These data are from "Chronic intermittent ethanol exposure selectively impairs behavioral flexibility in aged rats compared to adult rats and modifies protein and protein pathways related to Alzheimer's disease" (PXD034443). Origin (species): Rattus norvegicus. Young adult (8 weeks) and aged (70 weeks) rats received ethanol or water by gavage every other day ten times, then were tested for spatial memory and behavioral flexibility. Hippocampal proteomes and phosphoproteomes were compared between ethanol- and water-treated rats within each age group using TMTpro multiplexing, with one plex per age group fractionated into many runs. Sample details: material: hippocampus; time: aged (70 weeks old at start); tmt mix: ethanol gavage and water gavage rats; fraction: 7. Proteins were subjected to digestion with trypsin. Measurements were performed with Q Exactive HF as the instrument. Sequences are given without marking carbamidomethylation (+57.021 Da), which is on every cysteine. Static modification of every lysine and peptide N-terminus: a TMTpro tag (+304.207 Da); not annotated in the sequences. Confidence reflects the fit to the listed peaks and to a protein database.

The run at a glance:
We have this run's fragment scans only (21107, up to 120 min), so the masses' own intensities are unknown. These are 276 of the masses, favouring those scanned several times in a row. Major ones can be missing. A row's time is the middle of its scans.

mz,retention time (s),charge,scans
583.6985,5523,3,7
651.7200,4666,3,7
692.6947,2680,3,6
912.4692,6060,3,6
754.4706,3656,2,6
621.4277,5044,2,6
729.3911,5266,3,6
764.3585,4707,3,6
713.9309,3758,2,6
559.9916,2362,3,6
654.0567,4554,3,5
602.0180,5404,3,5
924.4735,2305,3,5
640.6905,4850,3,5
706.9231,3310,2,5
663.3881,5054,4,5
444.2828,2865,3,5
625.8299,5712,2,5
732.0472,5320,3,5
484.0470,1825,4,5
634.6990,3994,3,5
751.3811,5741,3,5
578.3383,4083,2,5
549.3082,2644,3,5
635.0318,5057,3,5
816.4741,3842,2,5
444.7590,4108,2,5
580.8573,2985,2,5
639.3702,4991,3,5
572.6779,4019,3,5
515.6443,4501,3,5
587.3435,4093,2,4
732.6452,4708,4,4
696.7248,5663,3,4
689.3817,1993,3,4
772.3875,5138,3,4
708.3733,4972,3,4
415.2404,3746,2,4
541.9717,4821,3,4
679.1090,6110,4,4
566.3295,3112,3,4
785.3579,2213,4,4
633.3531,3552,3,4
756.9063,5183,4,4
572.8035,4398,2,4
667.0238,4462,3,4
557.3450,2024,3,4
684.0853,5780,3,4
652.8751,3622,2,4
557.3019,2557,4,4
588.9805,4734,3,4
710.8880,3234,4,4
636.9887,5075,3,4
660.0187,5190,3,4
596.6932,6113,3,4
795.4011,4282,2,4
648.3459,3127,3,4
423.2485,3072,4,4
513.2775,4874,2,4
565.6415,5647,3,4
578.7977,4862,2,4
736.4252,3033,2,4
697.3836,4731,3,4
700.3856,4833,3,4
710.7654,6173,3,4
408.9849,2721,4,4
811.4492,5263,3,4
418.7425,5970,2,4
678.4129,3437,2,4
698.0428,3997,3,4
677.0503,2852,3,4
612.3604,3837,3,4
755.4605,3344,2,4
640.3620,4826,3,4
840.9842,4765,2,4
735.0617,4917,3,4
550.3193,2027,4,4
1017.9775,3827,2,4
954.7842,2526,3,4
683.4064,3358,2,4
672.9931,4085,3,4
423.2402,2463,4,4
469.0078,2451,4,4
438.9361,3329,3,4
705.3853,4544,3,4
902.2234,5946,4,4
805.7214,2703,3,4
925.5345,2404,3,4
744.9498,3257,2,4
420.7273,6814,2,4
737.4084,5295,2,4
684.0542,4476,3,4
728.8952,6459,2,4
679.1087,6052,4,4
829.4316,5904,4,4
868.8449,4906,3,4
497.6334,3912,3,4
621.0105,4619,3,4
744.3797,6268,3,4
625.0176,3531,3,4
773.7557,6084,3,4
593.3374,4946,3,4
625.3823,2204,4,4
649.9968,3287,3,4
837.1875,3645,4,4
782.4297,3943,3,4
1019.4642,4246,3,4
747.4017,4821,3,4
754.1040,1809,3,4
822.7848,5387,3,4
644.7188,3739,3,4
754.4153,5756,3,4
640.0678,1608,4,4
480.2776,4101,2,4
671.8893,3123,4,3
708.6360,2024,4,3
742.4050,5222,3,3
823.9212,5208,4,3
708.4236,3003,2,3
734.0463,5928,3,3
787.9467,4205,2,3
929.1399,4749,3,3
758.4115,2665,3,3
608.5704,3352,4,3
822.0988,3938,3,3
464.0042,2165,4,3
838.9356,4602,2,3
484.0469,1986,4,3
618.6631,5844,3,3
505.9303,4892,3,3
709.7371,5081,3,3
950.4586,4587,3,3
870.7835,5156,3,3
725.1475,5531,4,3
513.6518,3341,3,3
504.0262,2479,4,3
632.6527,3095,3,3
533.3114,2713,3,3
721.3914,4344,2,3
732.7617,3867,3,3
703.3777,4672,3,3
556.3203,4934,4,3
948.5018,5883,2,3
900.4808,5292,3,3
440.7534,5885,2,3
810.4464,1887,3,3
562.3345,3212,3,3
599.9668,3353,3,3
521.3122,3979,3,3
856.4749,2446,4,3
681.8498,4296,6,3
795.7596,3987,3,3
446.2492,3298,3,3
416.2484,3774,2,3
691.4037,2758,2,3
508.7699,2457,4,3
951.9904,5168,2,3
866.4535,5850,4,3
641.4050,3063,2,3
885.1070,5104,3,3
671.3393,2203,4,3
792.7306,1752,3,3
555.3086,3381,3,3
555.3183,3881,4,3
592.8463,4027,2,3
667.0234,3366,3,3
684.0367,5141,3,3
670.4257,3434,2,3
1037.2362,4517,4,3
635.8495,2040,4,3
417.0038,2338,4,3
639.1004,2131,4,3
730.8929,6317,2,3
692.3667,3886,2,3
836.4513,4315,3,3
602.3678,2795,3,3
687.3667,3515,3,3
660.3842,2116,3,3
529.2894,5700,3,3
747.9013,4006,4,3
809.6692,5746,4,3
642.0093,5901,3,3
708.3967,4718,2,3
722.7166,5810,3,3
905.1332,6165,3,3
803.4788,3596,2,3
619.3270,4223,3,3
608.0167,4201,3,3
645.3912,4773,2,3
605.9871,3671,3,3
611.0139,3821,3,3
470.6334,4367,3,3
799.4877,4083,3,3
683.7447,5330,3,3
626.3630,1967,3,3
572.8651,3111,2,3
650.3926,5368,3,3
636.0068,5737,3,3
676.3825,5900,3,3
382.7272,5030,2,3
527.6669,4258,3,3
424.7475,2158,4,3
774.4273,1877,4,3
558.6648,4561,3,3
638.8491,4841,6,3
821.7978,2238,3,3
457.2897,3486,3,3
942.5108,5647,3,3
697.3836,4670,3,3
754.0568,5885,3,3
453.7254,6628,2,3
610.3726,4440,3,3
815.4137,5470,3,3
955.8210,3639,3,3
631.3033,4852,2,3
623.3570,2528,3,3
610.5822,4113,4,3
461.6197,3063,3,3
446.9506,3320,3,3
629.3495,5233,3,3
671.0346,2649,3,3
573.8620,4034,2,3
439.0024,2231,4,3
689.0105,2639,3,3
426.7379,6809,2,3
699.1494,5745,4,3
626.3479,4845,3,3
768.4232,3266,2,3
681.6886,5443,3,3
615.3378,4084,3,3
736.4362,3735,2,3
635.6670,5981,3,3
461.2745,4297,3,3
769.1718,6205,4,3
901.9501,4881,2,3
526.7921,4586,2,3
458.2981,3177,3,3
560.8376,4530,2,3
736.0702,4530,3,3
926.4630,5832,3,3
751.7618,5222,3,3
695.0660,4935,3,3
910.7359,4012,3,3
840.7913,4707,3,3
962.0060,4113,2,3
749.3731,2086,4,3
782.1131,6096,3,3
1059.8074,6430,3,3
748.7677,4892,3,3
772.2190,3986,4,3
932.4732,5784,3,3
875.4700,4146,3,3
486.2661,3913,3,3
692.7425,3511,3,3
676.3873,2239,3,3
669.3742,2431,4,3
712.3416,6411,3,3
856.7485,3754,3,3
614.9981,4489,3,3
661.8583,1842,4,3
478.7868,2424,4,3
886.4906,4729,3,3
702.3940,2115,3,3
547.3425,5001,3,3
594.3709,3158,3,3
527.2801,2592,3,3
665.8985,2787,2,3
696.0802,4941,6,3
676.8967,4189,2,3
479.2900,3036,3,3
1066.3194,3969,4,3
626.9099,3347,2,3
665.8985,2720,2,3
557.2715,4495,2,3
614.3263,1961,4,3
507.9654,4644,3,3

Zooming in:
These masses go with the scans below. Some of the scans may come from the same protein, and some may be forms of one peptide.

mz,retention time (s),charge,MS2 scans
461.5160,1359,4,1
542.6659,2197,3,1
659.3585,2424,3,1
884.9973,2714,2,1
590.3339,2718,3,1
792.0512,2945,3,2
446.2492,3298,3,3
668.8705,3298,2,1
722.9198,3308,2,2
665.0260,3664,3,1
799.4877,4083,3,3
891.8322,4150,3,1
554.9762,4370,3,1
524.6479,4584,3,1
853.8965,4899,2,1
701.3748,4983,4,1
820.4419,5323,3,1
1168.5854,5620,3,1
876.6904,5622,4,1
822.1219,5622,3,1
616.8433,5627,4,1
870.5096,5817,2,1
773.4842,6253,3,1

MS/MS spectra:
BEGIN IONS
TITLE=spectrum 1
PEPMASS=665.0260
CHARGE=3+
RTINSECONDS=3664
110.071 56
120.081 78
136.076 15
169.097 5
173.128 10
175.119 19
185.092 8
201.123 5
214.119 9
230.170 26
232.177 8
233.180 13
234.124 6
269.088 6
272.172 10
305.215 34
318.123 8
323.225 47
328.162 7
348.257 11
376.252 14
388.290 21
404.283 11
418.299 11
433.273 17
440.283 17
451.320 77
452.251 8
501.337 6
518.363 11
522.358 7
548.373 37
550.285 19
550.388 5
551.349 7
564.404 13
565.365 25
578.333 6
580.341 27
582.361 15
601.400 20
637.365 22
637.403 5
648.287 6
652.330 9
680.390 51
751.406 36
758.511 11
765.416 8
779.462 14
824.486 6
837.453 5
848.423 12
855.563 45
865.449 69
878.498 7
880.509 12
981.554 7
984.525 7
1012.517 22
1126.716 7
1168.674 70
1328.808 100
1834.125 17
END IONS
Best match: AGFGNNFTTVDNK (confidence 99%)
Source protein: Unc-80 homolog, NALCN channel complex subunit (Unc80, D3ZXX3)
Identified fragments:
y1	451.320
y2	565.365
y3	680.390
y4	779.462
y5	880.509
y6	981.554
b1	376.252
b2	433.273
b3	580.341
b4	637.365
b5	751.406
b6	865.449
b7	1012.517
b6-NH3	848.423
a1	348.257
a6	837.453
a7	984.525
Imm-F	120.081
intact tag	305.215

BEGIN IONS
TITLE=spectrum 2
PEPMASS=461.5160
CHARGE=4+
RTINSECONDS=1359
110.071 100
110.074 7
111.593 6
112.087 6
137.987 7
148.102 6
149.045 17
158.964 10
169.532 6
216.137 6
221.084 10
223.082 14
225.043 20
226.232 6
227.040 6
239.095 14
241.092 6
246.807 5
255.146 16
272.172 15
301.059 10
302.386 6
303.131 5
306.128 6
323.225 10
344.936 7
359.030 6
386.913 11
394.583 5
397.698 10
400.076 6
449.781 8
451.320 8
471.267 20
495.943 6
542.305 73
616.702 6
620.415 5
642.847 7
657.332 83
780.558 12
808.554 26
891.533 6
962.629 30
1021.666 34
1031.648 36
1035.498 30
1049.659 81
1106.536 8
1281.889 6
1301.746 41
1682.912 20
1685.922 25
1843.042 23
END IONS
Best match: KAPGSHDAAQPR (confidence 99%)
Source protein: RALBP1 associated Eps domain containing 1 (Reps1, A0ABK0LDV5)
Identified fragments:
y2	272.172
y4	471.267
y5	542.305
y6	657.332
y7^2	397.698
y10	1035.498
y11	1106.536
b2	808.554
b4	962.629
b5	1049.659
b7	1301.746
y2-NH3	255.146
b5-H2O	1031.648
a2	780.558
a5	1021.666
prec	1843.042
Imm-H	110.071
Imm-R-NH3	112.087

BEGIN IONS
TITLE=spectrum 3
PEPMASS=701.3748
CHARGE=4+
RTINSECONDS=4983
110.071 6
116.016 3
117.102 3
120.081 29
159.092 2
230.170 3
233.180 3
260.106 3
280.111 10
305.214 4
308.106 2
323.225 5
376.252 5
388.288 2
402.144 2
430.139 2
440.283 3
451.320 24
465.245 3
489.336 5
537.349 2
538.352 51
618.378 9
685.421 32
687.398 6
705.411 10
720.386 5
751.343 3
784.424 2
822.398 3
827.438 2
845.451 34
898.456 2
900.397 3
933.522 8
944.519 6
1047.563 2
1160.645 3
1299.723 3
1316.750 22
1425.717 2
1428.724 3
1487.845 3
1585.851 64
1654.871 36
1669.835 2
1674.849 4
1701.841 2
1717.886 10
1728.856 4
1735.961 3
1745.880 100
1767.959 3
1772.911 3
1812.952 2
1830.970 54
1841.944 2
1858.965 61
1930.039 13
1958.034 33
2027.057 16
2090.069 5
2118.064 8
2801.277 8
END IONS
Best match: ALESLDNLRPGDCIVCFSK (confidence 99%)
Source protein: ATP-dependent RNA helicase SUPV3L1, mitochondrial (Supv3l1, Q5EBA1)
Identified fragments:
y1	451.320
y2	538.352
y3	685.421
y4	845.451
y5	944.519
b1	376.252
b2	489.336
b3	618.378
b4	705.411
b6	933.522
b7	1047.563
b8	1160.645
b9	1316.750
b12	1585.851
b13	1745.880
b14	1858.965
b15	1958.034
b16	2118.064
y4-H2O	827.438
b4-H2O	687.398
b9-NH3	1299.723
b12-H2O^2	784.424
b13-NH3	1728.856
b14-NH3	1841.944
a13	1717.886
a14	1830.970
a15	1930.039
a16	2090.069
int VC	260.106
int CF-CO	280.111
int CF	308.106
int PGDC	430.139
Imm-F	120.081
intact tag	305.214

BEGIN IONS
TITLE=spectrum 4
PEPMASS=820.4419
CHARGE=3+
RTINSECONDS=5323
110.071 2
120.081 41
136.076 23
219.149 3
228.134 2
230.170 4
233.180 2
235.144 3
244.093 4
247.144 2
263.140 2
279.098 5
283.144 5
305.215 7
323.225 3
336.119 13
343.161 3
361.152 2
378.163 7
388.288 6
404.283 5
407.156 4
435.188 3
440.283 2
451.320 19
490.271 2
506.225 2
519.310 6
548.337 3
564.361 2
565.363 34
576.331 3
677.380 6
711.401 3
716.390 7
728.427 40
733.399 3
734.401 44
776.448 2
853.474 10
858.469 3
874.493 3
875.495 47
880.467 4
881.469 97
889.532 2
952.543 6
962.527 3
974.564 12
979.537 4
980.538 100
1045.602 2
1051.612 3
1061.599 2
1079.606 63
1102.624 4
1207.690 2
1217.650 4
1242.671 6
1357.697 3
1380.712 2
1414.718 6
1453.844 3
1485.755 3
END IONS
Best match: VDGTGFVVYDGAVFYNK (confidence 99%)
Source protein: Adhesion G protein-coupled receptor L1 (Adgrl1, O88917)
Identified fragments:
y1	451.320
y2	565.363
y3	728.427
y4	875.495
y5	974.564
y6	1045.602
y7	1102.624
y8	1217.650
y9	1380.712
b1	404.283
b2	519.310
b3	576.331
b4	677.380
b5	734.401
b6	881.469
b7	980.538
b8	1079.606
b9	1242.671
b10	1357.697
b11	1414.718
b12	1485.755
y3-NH3	711.401
y4-NH3	858.469
b5-H2O	716.390
b7-H2O	962.527
b8-H2O	1061.599
a3	548.337
a6	853.474
a7	952.543
a8	1051.612
int FV-CO	219.149
int GAV	228.134
int VY-CO	235.144
int DGA	244.093
int FV	247.144
int VY	263.140
int YD	279.098
int YDG	336.119
int DGAV	343.161
int VYD	378.163
int YDGA	407.156
int VYDG	435.188
Imm-F	120.081
Imm-Y	136.076
intact tag	305.215

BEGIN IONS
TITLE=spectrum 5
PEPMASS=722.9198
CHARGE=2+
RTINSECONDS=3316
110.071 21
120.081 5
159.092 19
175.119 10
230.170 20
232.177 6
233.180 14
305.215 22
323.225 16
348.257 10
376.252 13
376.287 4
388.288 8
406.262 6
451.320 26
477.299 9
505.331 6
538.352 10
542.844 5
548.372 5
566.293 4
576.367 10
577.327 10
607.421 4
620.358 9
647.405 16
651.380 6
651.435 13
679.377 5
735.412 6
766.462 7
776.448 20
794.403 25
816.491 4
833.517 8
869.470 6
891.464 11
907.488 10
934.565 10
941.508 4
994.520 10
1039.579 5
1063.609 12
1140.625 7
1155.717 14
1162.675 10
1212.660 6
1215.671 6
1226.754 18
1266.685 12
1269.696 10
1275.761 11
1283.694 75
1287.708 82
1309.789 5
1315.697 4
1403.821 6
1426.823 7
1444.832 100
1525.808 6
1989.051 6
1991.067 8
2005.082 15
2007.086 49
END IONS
Best match: TCLDLSK (confidence 90%)
Source protein: Islet cell autoantigen 1 (Ica1, Q63054)
Identified fragments:
y1	451.320
y2	538.352
y3	651.435
y4	766.462
y6	1039.579
b1	406.262
b2	566.293
b3	679.377
b4	794.403
b5	907.488
b6	994.520
a3	651.380
prec	1444.832
intact tag	305.215

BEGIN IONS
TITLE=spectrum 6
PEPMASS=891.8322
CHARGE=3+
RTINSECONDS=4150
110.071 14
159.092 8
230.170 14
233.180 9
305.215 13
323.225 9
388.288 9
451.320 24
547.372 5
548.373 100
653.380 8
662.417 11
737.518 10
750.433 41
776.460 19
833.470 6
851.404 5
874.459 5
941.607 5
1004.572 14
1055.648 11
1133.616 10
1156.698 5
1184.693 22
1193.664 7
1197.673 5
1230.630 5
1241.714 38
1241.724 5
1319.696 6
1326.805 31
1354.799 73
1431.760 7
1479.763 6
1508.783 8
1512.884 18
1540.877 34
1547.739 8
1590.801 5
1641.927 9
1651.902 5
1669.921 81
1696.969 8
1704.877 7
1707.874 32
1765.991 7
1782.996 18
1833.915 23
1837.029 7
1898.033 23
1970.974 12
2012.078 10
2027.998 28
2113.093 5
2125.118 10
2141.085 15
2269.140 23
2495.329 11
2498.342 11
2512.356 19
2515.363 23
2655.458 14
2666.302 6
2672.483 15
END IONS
Best match: KGFNEGLWEIDNNPK (confidence 99%)
Source protein: PC4 and SFRS1-interacting protein (Psip1, Q812D1)
Identified fragments:
y1	451.320
y2	548.373
y3	662.417
y4	776.460
y6	1004.572
y7	1133.616
y8	1319.696
b1	737.518
b3	941.607
b4	1055.648
b5	1184.693
b6	1241.714
b7	1354.799
b8	1540.877
b9	1669.921
b10	1782.996
b11	1898.033
b12	2012.078
y5-NH3	874.459
b9-H2O	1651.902
b10-NH3	1765.991
a5	1156.698
a7	1326.805
a8	1512.884
a9	1641.927
Imm-W	159.092
intact tag	305.215

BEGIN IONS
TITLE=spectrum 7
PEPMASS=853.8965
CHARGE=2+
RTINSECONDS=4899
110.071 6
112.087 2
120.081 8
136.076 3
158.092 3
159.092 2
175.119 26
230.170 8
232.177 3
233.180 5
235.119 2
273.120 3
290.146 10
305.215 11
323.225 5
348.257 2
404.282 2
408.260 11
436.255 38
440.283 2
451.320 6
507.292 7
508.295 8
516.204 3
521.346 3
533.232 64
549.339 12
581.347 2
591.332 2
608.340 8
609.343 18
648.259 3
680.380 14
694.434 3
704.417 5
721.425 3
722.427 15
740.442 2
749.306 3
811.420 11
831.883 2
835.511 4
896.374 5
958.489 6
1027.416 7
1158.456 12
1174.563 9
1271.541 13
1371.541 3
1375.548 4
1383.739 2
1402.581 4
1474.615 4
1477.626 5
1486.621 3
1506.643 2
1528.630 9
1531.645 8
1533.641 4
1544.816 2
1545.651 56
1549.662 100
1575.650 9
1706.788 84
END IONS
Best match: MIMMFTDGGEDR (confidence 99%)
Source protein: Voltage-dependent calcium channel subunit alpha-2/delta-2 (Cacna2d2, Q8CFG6)
Identified fragments:
y1	175.119
y2	290.146
y5	533.232
y6	648.259
y7	749.306
y8	896.374
y9	1027.416
y10	1158.456
y11	1271.541
b1	436.255
b2	549.339
b3	680.380
b4	811.420
b5	958.489
b7	1174.563
y1-NH3	158.092
y2-NH3	273.120
y5-NH3	516.204
a1	408.260
a2	521.346
prec	1706.788
Imm-R-NH3	112.087
Imm-F	120.081
intact tag	305.215

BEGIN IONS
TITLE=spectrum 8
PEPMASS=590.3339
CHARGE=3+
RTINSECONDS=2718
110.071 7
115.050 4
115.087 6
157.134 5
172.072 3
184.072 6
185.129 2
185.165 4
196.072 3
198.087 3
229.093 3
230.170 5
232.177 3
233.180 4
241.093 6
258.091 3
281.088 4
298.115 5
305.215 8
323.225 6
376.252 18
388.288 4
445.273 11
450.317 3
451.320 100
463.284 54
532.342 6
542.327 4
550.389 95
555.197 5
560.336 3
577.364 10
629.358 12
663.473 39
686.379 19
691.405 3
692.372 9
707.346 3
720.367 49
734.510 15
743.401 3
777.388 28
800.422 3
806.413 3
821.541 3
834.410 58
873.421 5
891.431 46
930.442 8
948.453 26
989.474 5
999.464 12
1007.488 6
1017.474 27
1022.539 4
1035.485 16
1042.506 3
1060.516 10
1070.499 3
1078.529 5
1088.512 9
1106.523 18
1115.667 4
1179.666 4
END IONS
Best match: ASPCGGGGSALVK (confidence 99%)
Source protein: Calcium/calmodulin-dependent protein kinase kinase 2 (Camkk2, O88831)
Identified fragments:
y1	451.320
y2	550.389
y3	663.473
y4	734.510
y5	821.541
b1	376.252
b2	463.284
b3	560.336
b4	720.367
b5	777.388
b6	834.410
b7	891.431
b8	948.453
b9	1035.485
b10	1106.523
b2-H2O	445.273
b3-H2O	542.327
b7-H2O	873.421
b8-H2O	930.442
b9-H2O	1017.474
b10-H2O	1088.512
a3	532.342
a4	692.372
a6	806.413
a9	1007.488
a10	1078.529
int GG	115.050
int AL-CO	157.134
int GGG	172.072
int AL	185.129
int GGGG	229.093
int PC	258.091
intact tag	305.215

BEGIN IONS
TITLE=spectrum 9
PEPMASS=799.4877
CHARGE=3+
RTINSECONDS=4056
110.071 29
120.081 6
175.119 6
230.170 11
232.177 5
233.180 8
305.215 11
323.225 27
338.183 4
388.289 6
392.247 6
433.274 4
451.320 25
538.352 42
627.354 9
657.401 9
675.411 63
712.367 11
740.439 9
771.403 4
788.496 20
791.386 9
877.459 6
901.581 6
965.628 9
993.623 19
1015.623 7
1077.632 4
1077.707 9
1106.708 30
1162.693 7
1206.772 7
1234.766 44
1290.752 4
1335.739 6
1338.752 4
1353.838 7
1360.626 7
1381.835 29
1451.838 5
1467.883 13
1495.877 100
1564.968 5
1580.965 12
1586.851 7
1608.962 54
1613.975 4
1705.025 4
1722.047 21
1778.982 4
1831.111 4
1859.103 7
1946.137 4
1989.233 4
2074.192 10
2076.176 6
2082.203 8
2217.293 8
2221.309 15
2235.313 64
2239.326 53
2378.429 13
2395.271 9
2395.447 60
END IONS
Best match: not identified

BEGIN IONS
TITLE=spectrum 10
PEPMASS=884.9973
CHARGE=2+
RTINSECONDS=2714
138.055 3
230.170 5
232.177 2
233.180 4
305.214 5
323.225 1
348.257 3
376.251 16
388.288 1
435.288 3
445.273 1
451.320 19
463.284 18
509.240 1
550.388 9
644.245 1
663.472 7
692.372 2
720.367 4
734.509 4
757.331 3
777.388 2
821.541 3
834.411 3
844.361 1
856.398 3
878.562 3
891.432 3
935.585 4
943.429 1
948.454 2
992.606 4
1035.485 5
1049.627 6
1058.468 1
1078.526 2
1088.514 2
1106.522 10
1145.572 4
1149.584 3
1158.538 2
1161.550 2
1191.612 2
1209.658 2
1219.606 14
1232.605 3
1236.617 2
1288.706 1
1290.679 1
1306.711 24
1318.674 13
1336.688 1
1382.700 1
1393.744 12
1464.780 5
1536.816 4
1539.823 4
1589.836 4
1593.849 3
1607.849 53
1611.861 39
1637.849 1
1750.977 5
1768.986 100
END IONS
Same neutral mass as scan 8, at another charge and at about the same time. Recurring here: that scan's b8, b9, b10, y1, y2, y3, y4 and y5.
Best match: ASPCGGGGSALVK (confidence 99%)
Source protein: Calcium/calmodulin-dependent protein kinase kinase 2 (Camkk2, O88831)
Identified fragments:
y1	451.320
y2	550.388
y3	663.472
y4	734.509
y5	821.541
y6	878.562
y7	935.585
y8	992.606
y9	1049.627
y10	1209.658
y11	1306.711
y12	1393.744
b1	376.251
b2	463.284
b4	720.367
b5	777.388
b6	834.411
b7	891.432
b8	948.454
b9	1035.485
b10	1106.522
b11	1219.606
b12	1318.674
y11-H2O	1288.706
b2-H2O	445.273
b10-H2O	1088.514
a1	348.257
a2	435.288
a4	692.372
a10	1078.526
a11	1191.612
a12	1290.679
prec	1768.986
intact tag	305.214

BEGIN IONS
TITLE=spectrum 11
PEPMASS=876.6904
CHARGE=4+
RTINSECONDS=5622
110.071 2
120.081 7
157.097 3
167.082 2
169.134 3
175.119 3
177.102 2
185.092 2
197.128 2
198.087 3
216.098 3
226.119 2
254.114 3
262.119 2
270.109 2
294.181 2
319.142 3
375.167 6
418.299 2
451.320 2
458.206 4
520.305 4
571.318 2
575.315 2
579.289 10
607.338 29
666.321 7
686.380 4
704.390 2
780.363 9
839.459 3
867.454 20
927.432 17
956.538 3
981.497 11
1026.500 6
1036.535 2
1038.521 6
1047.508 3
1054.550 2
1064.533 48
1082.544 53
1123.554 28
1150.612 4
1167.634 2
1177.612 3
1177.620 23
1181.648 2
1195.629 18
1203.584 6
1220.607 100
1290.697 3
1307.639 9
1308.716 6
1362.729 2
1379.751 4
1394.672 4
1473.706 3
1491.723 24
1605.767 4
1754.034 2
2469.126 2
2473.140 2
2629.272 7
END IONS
Best match: GGTSPYNTLIAESVGFNPSSPPVFNSPGSYR (confidence 99%)
Source protein: Adhesion G protein-coupled receptor L1 (Adgrl1, O88917)
Identified fragments:
y1	175.119
y5	579.289
y6	666.321
y7	780.363
y8	927.432
y9	1026.500
y10	1123.554
y11	1220.607
y12	1307.639
y13	1394.672
y14	1491.723
y15	1605.767
b3	520.305
b4	607.338
b5	704.390
b6	867.454
b7	981.497
b8	1082.544
b9	1195.629
b10	1308.716
b11	1379.751
y11-NH3	1203.584
y14-H2O	1473.706
b5-H2O	686.380
b8-H2O	1064.533
b9-H2O	1177.620
b10-H2O	1290.697
b11-NH3	1362.729
a6	839.459
a8	1054.550
a9	1167.634
int VG	157.097
int SP-H2O	167.082
int PV-CO	169.134
int SP	185.092
int PV	197.128
int NT-H2O	198.087
int NT	216.098
int FN	262.119
int PPV	294.181
int GFN	319.142
int PYN	375.167
Imm-F	120.081

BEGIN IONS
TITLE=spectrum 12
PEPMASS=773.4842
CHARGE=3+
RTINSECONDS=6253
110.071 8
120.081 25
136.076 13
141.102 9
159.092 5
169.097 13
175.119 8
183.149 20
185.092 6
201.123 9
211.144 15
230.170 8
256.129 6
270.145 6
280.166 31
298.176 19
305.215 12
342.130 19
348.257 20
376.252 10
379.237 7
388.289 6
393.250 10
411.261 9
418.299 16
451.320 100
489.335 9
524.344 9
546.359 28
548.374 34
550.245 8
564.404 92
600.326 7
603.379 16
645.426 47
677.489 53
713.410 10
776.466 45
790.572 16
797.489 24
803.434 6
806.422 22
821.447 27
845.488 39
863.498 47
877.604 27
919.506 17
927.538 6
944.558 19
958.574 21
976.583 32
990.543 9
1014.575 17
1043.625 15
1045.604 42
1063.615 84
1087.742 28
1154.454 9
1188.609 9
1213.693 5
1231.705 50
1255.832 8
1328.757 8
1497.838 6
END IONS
Best match: LQVMSLSPAPLSLLIK (confidence 99%)
Source protein: Unc-80 homolog, NALCN channel complex subunit (Unc80, D3ZXX3)
Identified fragments:
y1	451.320
y2	564.404
y3	677.489
y4	790.572
y5	877.604
y7	1087.742
y9	1255.832
b1	418.299
b2	546.359
b3	645.426
b4	776.466
b5	863.498
b6	976.583
b7	1063.615
b9	1231.705
b10	1328.757
b5-H2O	845.488
b6-H2O	958.574
b7-H2O	1045.604
b9-H2O	1213.693
int PA-CO	141.102
int PA	169.097
int PL-CO	183.149
int SP	185.092
int SL	201.123
int PL	211.144
int SPA	256.129
int LSP-H2O	280.166
int LSP	298.176
int PAPL	379.237
int PLSL	411.261
int PLSLL	524.344
intact tag	305.215

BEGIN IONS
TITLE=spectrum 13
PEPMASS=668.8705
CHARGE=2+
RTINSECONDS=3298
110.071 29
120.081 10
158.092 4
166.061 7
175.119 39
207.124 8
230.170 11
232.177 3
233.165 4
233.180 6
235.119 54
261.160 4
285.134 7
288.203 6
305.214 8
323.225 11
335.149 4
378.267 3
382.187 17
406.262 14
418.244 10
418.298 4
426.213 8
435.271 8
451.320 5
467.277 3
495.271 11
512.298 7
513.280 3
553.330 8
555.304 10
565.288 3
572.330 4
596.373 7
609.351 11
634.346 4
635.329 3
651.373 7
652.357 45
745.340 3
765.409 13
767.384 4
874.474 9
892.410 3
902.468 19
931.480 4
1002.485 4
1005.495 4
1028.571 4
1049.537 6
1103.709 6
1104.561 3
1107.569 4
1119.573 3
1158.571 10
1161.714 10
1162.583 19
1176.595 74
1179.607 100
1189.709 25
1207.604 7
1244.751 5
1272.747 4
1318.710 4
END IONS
Best match: TFDPHFLR (confidence 99%)
Source protein: Myelin-oligodendrocyte glycoprotein (Mog, Q63345)
Identified fragments:
y1	175.119
y2	288.203
y3	435.271
y4	572.330
y7	931.480
b1	406.262
b2	553.330
b4	765.409
b5	902.468
b6	1049.537
y1-NH3	158.092
y3-NH3	418.244
y4-NH3	555.304
y5-NH3	652.357
y6-NH3	767.384
a1	378.267
a5	874.474
int PHF	382.187
int PHFL	495.271
Imm-H	110.071
Imm-F	120.081
intact tag	305.214

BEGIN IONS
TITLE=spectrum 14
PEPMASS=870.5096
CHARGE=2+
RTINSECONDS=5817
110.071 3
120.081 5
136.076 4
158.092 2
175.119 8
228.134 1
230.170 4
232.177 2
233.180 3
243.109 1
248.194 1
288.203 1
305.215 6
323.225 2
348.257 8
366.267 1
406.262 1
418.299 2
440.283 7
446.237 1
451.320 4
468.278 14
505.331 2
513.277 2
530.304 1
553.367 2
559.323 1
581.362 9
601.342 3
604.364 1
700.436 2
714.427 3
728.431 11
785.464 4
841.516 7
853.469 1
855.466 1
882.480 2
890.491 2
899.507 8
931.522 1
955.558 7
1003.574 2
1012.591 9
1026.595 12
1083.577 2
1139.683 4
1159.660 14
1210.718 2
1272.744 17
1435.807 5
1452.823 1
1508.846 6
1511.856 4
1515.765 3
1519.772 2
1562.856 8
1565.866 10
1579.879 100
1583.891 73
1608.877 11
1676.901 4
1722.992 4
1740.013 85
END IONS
Best match: YLFLNAIANQLR (confidence 99%)
Source protein: CCR4-NOT transcription complex, subunit 1 (Cnot1, G3V7M0)
Identified fragments:
y1	175.119
y2	288.203
y4	530.304
y5	601.342
y6	714.427
y7	785.464
y8	899.507
y9	1012.591
y10	1159.660
y11	1272.744
b1	468.278
b2	581.362
b3	728.431
b4	841.516
b5	955.558
b6	1026.595
b7	1139.683
b8	1210.718
b10	1452.823
y1-NH3	158.092
y4-NH3	513.277
y8-NH3	882.480
a1	440.283
a2	553.367
a3	700.436
prec	1740.013
int FLNA	446.237
Imm-F	120.081
Imm-Y	136.076
intact tag	305.215

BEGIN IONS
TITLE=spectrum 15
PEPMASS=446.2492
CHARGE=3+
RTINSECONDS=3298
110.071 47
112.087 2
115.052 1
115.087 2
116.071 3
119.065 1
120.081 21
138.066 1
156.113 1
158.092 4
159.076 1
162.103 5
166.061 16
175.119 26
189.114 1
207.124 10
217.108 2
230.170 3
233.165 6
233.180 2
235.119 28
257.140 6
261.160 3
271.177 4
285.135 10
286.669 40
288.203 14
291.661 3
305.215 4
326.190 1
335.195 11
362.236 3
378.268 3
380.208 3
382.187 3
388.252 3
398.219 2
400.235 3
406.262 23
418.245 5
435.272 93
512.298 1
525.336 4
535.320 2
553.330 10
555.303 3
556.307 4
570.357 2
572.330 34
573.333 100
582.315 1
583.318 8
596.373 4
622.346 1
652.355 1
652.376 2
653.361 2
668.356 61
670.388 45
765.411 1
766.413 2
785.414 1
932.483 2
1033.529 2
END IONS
The same neutral mass as scan 13, at another charge and at about the same time. Shared peaks include that scan's b1, b2, b4, y1, y2, y3 and y4.
Best match: TFDPHFLR (confidence 99%)
Source protein: Myelin-oligodendrocyte glycoprotein (Mog, Q63345)
Identified fragments:
y1	175.119
y2	288.203
y3	435.272
y4	572.330
y4^2	286.669
y5^2	335.195
b1	406.262
b2	553.330
b3	668.356
b4	765.411
y1-NH3	158.092
y2-NH3	271.177
y3-NH3	418.245
y4-NH3	555.303
y5-NH3	652.355
b2-H2O	535.320
a1	378.268
a2	525.336
int PH-CO	207.124
int FL-CO	233.165
int PH	235.119
int HF-CO	257.140
int FL	261.160
int HF	285.135
int PHF	382.187
int HFL	398.219
Imm-H	110.071
Imm-R-NH3	112.087
Imm-F	120.081
intact tag	305.215

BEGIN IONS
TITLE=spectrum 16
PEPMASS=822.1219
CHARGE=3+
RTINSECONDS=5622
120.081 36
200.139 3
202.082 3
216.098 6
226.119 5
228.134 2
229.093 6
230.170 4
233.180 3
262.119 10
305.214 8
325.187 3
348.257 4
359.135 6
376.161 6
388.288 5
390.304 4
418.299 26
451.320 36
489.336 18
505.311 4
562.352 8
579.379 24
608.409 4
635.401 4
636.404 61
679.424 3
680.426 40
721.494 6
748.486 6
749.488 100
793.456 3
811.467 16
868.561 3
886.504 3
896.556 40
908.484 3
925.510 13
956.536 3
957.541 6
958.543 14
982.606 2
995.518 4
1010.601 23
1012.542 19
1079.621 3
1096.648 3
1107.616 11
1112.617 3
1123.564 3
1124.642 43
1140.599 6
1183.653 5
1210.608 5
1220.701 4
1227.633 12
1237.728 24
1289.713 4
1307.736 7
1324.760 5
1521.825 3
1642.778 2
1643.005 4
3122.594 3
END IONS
Best match: IAFIFNNLSQSNMTQK (confidence 99%)
Source protein: CCR4-NOT transcription complex, subunit 1 (Cnot1, G3V7M0)
Identified fragments:
y1	451.320
y2	579.379
y3	680.426
y4	811.467
y5	925.510
y6	1012.542
y7	1140.599
y8	1227.633
b1	418.299
b2	489.336
b3	636.404
b4	749.488
b5	896.556
b6	1010.601
b7	1124.642
b8	1237.728
b9	1324.760
y2-NH3	562.352
y4-H2O	793.456
y5-NH3	908.484
y6-NH3	995.518
y7-NH3	1123.564
y8-NH3	1210.608
b7-NH3	1107.616
b8-NH3	1220.701
b9-NH3	1307.736
a1	390.304
a3	608.409
a4	721.494
a5	868.561
a6	982.606
a7	1096.648
int NL-CO	200.139
int SN	202.082
int SQ	216.098
int NL	228.134
int NN	229.093
int FN	262.119
int FNN	376.161
Imm-F	120.081
intact tag	305.214

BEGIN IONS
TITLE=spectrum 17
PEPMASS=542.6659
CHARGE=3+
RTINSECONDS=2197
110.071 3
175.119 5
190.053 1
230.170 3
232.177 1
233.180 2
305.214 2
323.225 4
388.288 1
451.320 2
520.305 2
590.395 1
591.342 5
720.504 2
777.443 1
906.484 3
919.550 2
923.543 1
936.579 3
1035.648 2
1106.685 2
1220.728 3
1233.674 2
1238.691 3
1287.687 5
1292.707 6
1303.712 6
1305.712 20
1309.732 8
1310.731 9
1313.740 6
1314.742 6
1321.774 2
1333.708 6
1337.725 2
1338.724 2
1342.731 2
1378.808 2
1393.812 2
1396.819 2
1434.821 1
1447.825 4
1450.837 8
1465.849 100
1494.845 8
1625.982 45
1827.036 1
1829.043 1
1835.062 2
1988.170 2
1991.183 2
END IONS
Best match: TNAVSEIKR (confidence 90%)
Source protein: Drebrin-like protein (Dbnl, Q9JHL4)
Identified fragments:
y1	175.119
y3	720.504
y5	936.579
y6	1035.648
y7	1106.685
y8	1220.728
b2	520.305
b3	591.342
b5	777.443
b6	906.484
y2-NH3	590.395
y5-NH3	919.550
prec	1625.982
intact tag	305.214

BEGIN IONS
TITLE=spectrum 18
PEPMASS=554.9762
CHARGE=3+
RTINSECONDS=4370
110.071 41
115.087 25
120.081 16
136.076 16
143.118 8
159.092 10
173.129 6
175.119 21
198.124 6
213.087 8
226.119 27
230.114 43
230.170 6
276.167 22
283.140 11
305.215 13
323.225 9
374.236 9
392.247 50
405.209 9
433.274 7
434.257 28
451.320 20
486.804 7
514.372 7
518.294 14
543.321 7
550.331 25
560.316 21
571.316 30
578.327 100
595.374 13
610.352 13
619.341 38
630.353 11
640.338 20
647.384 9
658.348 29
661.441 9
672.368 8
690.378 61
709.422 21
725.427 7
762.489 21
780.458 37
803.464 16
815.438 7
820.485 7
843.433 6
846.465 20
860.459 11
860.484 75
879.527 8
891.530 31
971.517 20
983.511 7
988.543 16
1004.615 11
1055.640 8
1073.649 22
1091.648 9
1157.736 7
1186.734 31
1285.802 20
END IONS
Best match: SWPQGLATLETR (confidence 99%)
Source protein: E3 ubiquitin-protein ligase NRDP1 (Rnf41, G3V930)
Identified fragments:
y1	175.119
y2	276.167
y3	405.209
y4	518.294
y5	619.341
y6	690.378
y7	803.464
y8	860.484
y9	988.543
b1	392.247
b2	578.327
b5	860.459
y6-H2O	672.368
y9-NH3	971.517
b2-H2O	560.316
b5-NH3	843.433
a2	550.331
a3	647.384
int PQ-CO	198.124
int PQ	226.119
int PQG	283.140
Imm-W	159.092
intact tag	305.215

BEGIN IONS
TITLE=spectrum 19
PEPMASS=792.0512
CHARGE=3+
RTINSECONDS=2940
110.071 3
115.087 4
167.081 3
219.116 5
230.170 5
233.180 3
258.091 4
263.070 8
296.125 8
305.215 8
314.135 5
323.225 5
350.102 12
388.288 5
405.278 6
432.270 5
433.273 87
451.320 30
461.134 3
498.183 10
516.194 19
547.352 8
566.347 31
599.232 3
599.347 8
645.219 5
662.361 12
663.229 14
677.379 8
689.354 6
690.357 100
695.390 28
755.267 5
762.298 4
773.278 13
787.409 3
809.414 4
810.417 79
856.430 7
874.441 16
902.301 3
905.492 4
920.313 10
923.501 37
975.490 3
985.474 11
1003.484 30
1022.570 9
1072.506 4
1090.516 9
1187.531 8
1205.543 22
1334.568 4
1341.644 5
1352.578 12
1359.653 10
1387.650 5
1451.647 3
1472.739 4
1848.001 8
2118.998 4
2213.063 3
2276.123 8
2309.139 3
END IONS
Best match: QPCPSESDM[Oxidation]VIDEDK (confidence 99%)
Source protein: PC4 and SFRS1-interacting protein (Psip1, Q812D1)
Identified fragments:
y1	451.320
y2	566.347
y3	695.390
y4	810.417
y5	923.501
y6	1022.570
b1	433.273
b3	690.357
b4	787.409
b5	874.441
b6	1003.484
b7	1090.516
b8	1205.543
b9	1352.578
b10	1451.647
y3-H2O	677.379
y5-H2O	905.492
b5-H2O	856.430
b6-H2O	985.474
b7-H2O	1072.506
b8-H2O	1187.531
b9-H2O	1334.568
b10-CH4SO	1387.650
a1	405.278
a3	662.361
a6	975.490
int PC	258.091
int DM[Oxidation]	263.070
int PSE-H2O	296.125
int PSE	314.135
int SDM[Oxidation]	350.102
int PSESD	516.194
int PSESDM[Oxidation]	663.229
intact tag	305.215

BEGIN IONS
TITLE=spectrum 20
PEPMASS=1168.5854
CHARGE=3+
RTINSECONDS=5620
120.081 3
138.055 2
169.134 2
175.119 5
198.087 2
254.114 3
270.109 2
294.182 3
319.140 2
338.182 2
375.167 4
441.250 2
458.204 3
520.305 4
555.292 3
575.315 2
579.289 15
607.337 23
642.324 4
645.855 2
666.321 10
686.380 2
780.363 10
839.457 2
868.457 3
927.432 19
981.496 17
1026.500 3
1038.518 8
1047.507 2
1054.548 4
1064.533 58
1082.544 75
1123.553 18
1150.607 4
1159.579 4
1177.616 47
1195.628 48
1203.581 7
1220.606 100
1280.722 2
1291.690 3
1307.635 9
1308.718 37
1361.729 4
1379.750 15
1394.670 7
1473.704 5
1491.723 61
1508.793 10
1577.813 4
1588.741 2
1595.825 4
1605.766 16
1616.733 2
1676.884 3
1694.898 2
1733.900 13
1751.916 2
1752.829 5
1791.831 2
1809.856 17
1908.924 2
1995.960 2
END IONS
The same neutral mass as scan 11, at another charge and at about the same time. Shared peaks include that scan's y8, y9, y10, y11, y12, y13, y14 and y15.
Best match: GGTSPYNTLIAESVGFNPSSPPVFNSPGSYR (confidence 99%)
Source protein: Adhesion G protein-coupled receptor L1 (Adgrl1, O88917)
Identified fragments:
y1	175.119
y2	338.182
y5	579.289
y6	666.321
y7	780.363
y8	927.432
y9	1026.500
y10	1123.553
y11	1220.606
y12	1307.635
y13	1394.670
y14	1491.723
y15	1605.766
y16	1752.829
y17	1809.856
y18	1908.924
y19	1995.960
b3	520.305
b4	607.337
b7	981.496
b8	1082.544
b9	1195.628
b10	1308.718
b11	1379.750
b12	1508.793
b13	1595.825
b14	1694.898
b15	1751.916
y11-NH3	1203.581
y14-H2O	1473.704
y15-NH3	1588.741
y17-H2O	1791.831
b5-H2O	686.380
b8-H2O	1064.533
b9-H2O	1177.616
b10-NH3	1291.690
b11-H2O	1361.729
b13-H2O	1577.813
b14-H2O	1676.884
b15-H2O	1733.900
a8	1054.548
a10	1280.722
int PPV	294.182
int GFN	319.140
int PYN	375.167
int PPVF	441.250
int PPVFN	555.292
int PPVFNS	642.324
Imm-F	120.081

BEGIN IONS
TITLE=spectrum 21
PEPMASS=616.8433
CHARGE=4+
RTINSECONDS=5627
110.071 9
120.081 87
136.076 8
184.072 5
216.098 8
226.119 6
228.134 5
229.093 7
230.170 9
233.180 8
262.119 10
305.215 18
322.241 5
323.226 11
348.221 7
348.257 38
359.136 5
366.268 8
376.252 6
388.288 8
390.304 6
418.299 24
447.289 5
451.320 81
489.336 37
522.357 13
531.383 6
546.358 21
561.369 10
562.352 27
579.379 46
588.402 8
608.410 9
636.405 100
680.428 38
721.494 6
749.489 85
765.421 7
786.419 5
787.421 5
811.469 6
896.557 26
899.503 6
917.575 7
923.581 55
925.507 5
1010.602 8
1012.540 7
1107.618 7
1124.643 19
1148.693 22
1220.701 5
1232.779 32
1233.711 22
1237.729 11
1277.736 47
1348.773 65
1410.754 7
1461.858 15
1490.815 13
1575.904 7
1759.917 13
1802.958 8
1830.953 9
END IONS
Same neutral mass as scan 16, at another charge and at about the same time. The peaks in common include that scan's b7, b8, y1, y2, y3, y4, y5 and y6.
Best match: IAFIFNNLSQSNMTQK (confidence 99%)
Source protein: CCR4-NOT transcription complex, subunit 1 (Cnot1, G3V7M0)
Identified fragments:
y1	451.320
y2	579.379
y3	680.428
y4	811.469
y5	925.507
y6	1012.540
b1	418.299
b2	489.336
b3	636.405
b4	749.489
b5	896.557
b6	1010.602
b7	1124.643
b8	1237.729
y2-H2O	561.369
y2-NH3	562.352
b7-NH3	1107.618
b8-NH3	1220.701
a1	390.304
a3	608.410
a4	721.494
int SQ	216.098
int NL	228.134
int NN	229.093
int FN	262.119
Imm-F	120.081
intact tag	305.215

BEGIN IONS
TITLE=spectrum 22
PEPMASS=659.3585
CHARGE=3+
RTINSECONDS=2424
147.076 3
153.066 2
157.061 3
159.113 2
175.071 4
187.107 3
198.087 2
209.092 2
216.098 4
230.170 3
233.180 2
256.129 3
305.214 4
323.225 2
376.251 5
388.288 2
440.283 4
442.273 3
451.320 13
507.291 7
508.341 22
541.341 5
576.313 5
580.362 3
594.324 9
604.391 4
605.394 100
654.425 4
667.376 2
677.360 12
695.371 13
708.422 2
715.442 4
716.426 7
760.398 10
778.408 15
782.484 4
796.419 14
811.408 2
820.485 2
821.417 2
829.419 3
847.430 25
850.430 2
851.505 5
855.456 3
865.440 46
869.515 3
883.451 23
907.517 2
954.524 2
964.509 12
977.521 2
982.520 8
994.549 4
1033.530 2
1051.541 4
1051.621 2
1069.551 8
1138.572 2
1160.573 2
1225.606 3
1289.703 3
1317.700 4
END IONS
Best match: AMSTTSVSSSQPGK (confidence 99%)
Source protein: Drebrin-like protein (Dbnl, Q9JHL4)
Identified fragments:
y1	451.320
y2	508.341
y3	605.394
y5	820.485
y6	907.517
y7	994.549
b1	376.251
b2	507.291
b3	594.324
b4	695.371
b5	796.419
b6	883.451
b7	982.520
b8	1069.551
y4-H2O	715.442
y4-NH3	716.426
y7-NH3	977.521
b3-H2O	576.313
b4-H2O	677.360
b5-H2O	778.408
b6-H2O	865.440
b7-H2O	964.509
b8-H2O	1051.541
b9-H2O	1138.572
b10-H2O	1225.606
a4	667.376
a6	855.456
a7	954.524
int SS-CO	147.076
int SS-H2O	157.061
int SV-CO	159.113
int SS	175.071
int SV	187.107
int SQ-H2O	198.087
int SQ	216.098
intact tag	305.214

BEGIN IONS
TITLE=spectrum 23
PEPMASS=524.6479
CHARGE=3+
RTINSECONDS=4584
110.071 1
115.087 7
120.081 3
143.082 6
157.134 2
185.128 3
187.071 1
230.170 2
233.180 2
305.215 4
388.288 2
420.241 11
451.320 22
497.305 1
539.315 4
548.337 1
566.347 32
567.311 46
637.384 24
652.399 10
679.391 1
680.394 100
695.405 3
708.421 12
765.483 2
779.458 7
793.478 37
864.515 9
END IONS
Best match: DFILAAADK (confidence 99%)
Source protein: Kynurenine/alpha-aminoadipate aminotransferase, mitochondrial (Aadat, Q64602)
Identified fragments:
y1	451.320
y2	566.347
y3	637.384
y4	708.421
y5	779.458
b1	420.241
b2	567.311
b3	680.394
b4	793.478
b5	864.515
y2-H2O	548.337
a2	539.315
a3	652.399
a4	765.483
int AA-CO	115.087
int AA	143.082
int LA-CO	157.134
int LA	185.128
int AD	187.071
Imm-F	120.081
intact tag	305.215

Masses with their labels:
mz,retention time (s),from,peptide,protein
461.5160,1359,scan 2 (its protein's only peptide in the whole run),KAPGSHDAAQPR,Reps1 (rests on one peptide)
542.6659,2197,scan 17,TNAVSEIKR,Dbnl
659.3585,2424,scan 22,AMSTTSVSSSQPGK,Dbnl
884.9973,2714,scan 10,ASPCGGGGSALVK,Camkk2
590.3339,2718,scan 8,ASPCGGGGSALVK,Camkk2
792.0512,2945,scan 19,QPCPSESDM[Oxidation]VIDEDK,Psip1
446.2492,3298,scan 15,TFDPHFLR,Mog
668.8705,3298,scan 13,TFDPHFLR,Mog
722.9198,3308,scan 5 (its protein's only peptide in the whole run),TCLDLSK,Ica1 (rests on one peptide)
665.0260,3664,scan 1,AGFGNNFTTVDNK,Unc80
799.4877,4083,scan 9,not assigned,-
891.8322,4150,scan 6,KGFNEGLWEIDNNPK,Psip1
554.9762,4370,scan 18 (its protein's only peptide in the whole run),SWPQGLATLETR,Rnf41 (rests on one peptide)
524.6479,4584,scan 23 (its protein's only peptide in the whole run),DFILAAADK,Aadat (rests on one peptide)
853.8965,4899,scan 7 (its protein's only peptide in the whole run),MIMMFTDGGEDR,Cacna2d2 (rests on one peptide)
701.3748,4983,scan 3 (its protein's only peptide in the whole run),ALESLDNLRPGDCIVCFSK,Supv3l1 (rests on one peptide)
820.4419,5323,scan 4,VDGTGFVVYDGAVFYNK,Adgrl1
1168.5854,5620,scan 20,GGTSPYNTLIAESVGFNPSSPPVFNSPGSYR,Adgrl1
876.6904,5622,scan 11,GGTSPYNTLIAESVGFNPSSPPVFNSPGSYR,Adgrl1
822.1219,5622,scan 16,IAFIFNNLSQSNMTQK,Cnot1
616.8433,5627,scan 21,IAFIFNNLSQSNMTQK,Cnot1
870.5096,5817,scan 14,YLFLNAIANQLR,Cnot1
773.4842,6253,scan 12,LQVMSLSPAPLSLLIK,Unc80

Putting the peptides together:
- Scans 1 and 12: 2 peptides of Unc-80 homolog, NALCN channel complex subunit (Unc80, D3ZXX3). These scans cover residues 887-899 and 1637-1652 of its 3332 residues.
- Scans 4, 11 and 20: 2 peptides of Adhesion G protein-coupled receptor L1 (Adgrl1, O88917). These scans cover residues 211-227 and 1238-1268 of its 1515 residues.
- Scans 6 and 19: 2 peptides of PC4 and SFRS1-interacting protein (Psip1, Q812D1). These scans cover residues 75-89 and 201-215 of its 528 residues.
- Scans 14, 16 and 21: 2 peptides of CCR4-NOT transcription complex, subunit 1 (Cnot1, G3V7M0). These scans cover residues 1099-1114 and 2264-2275 of its 2376 residues.
- Scans 17 and 22: 2 peptides of Drebrin-like protein (Dbnl, Q9JHL4). These scans cover residues 165-173 and 275-288 of its 436 residues.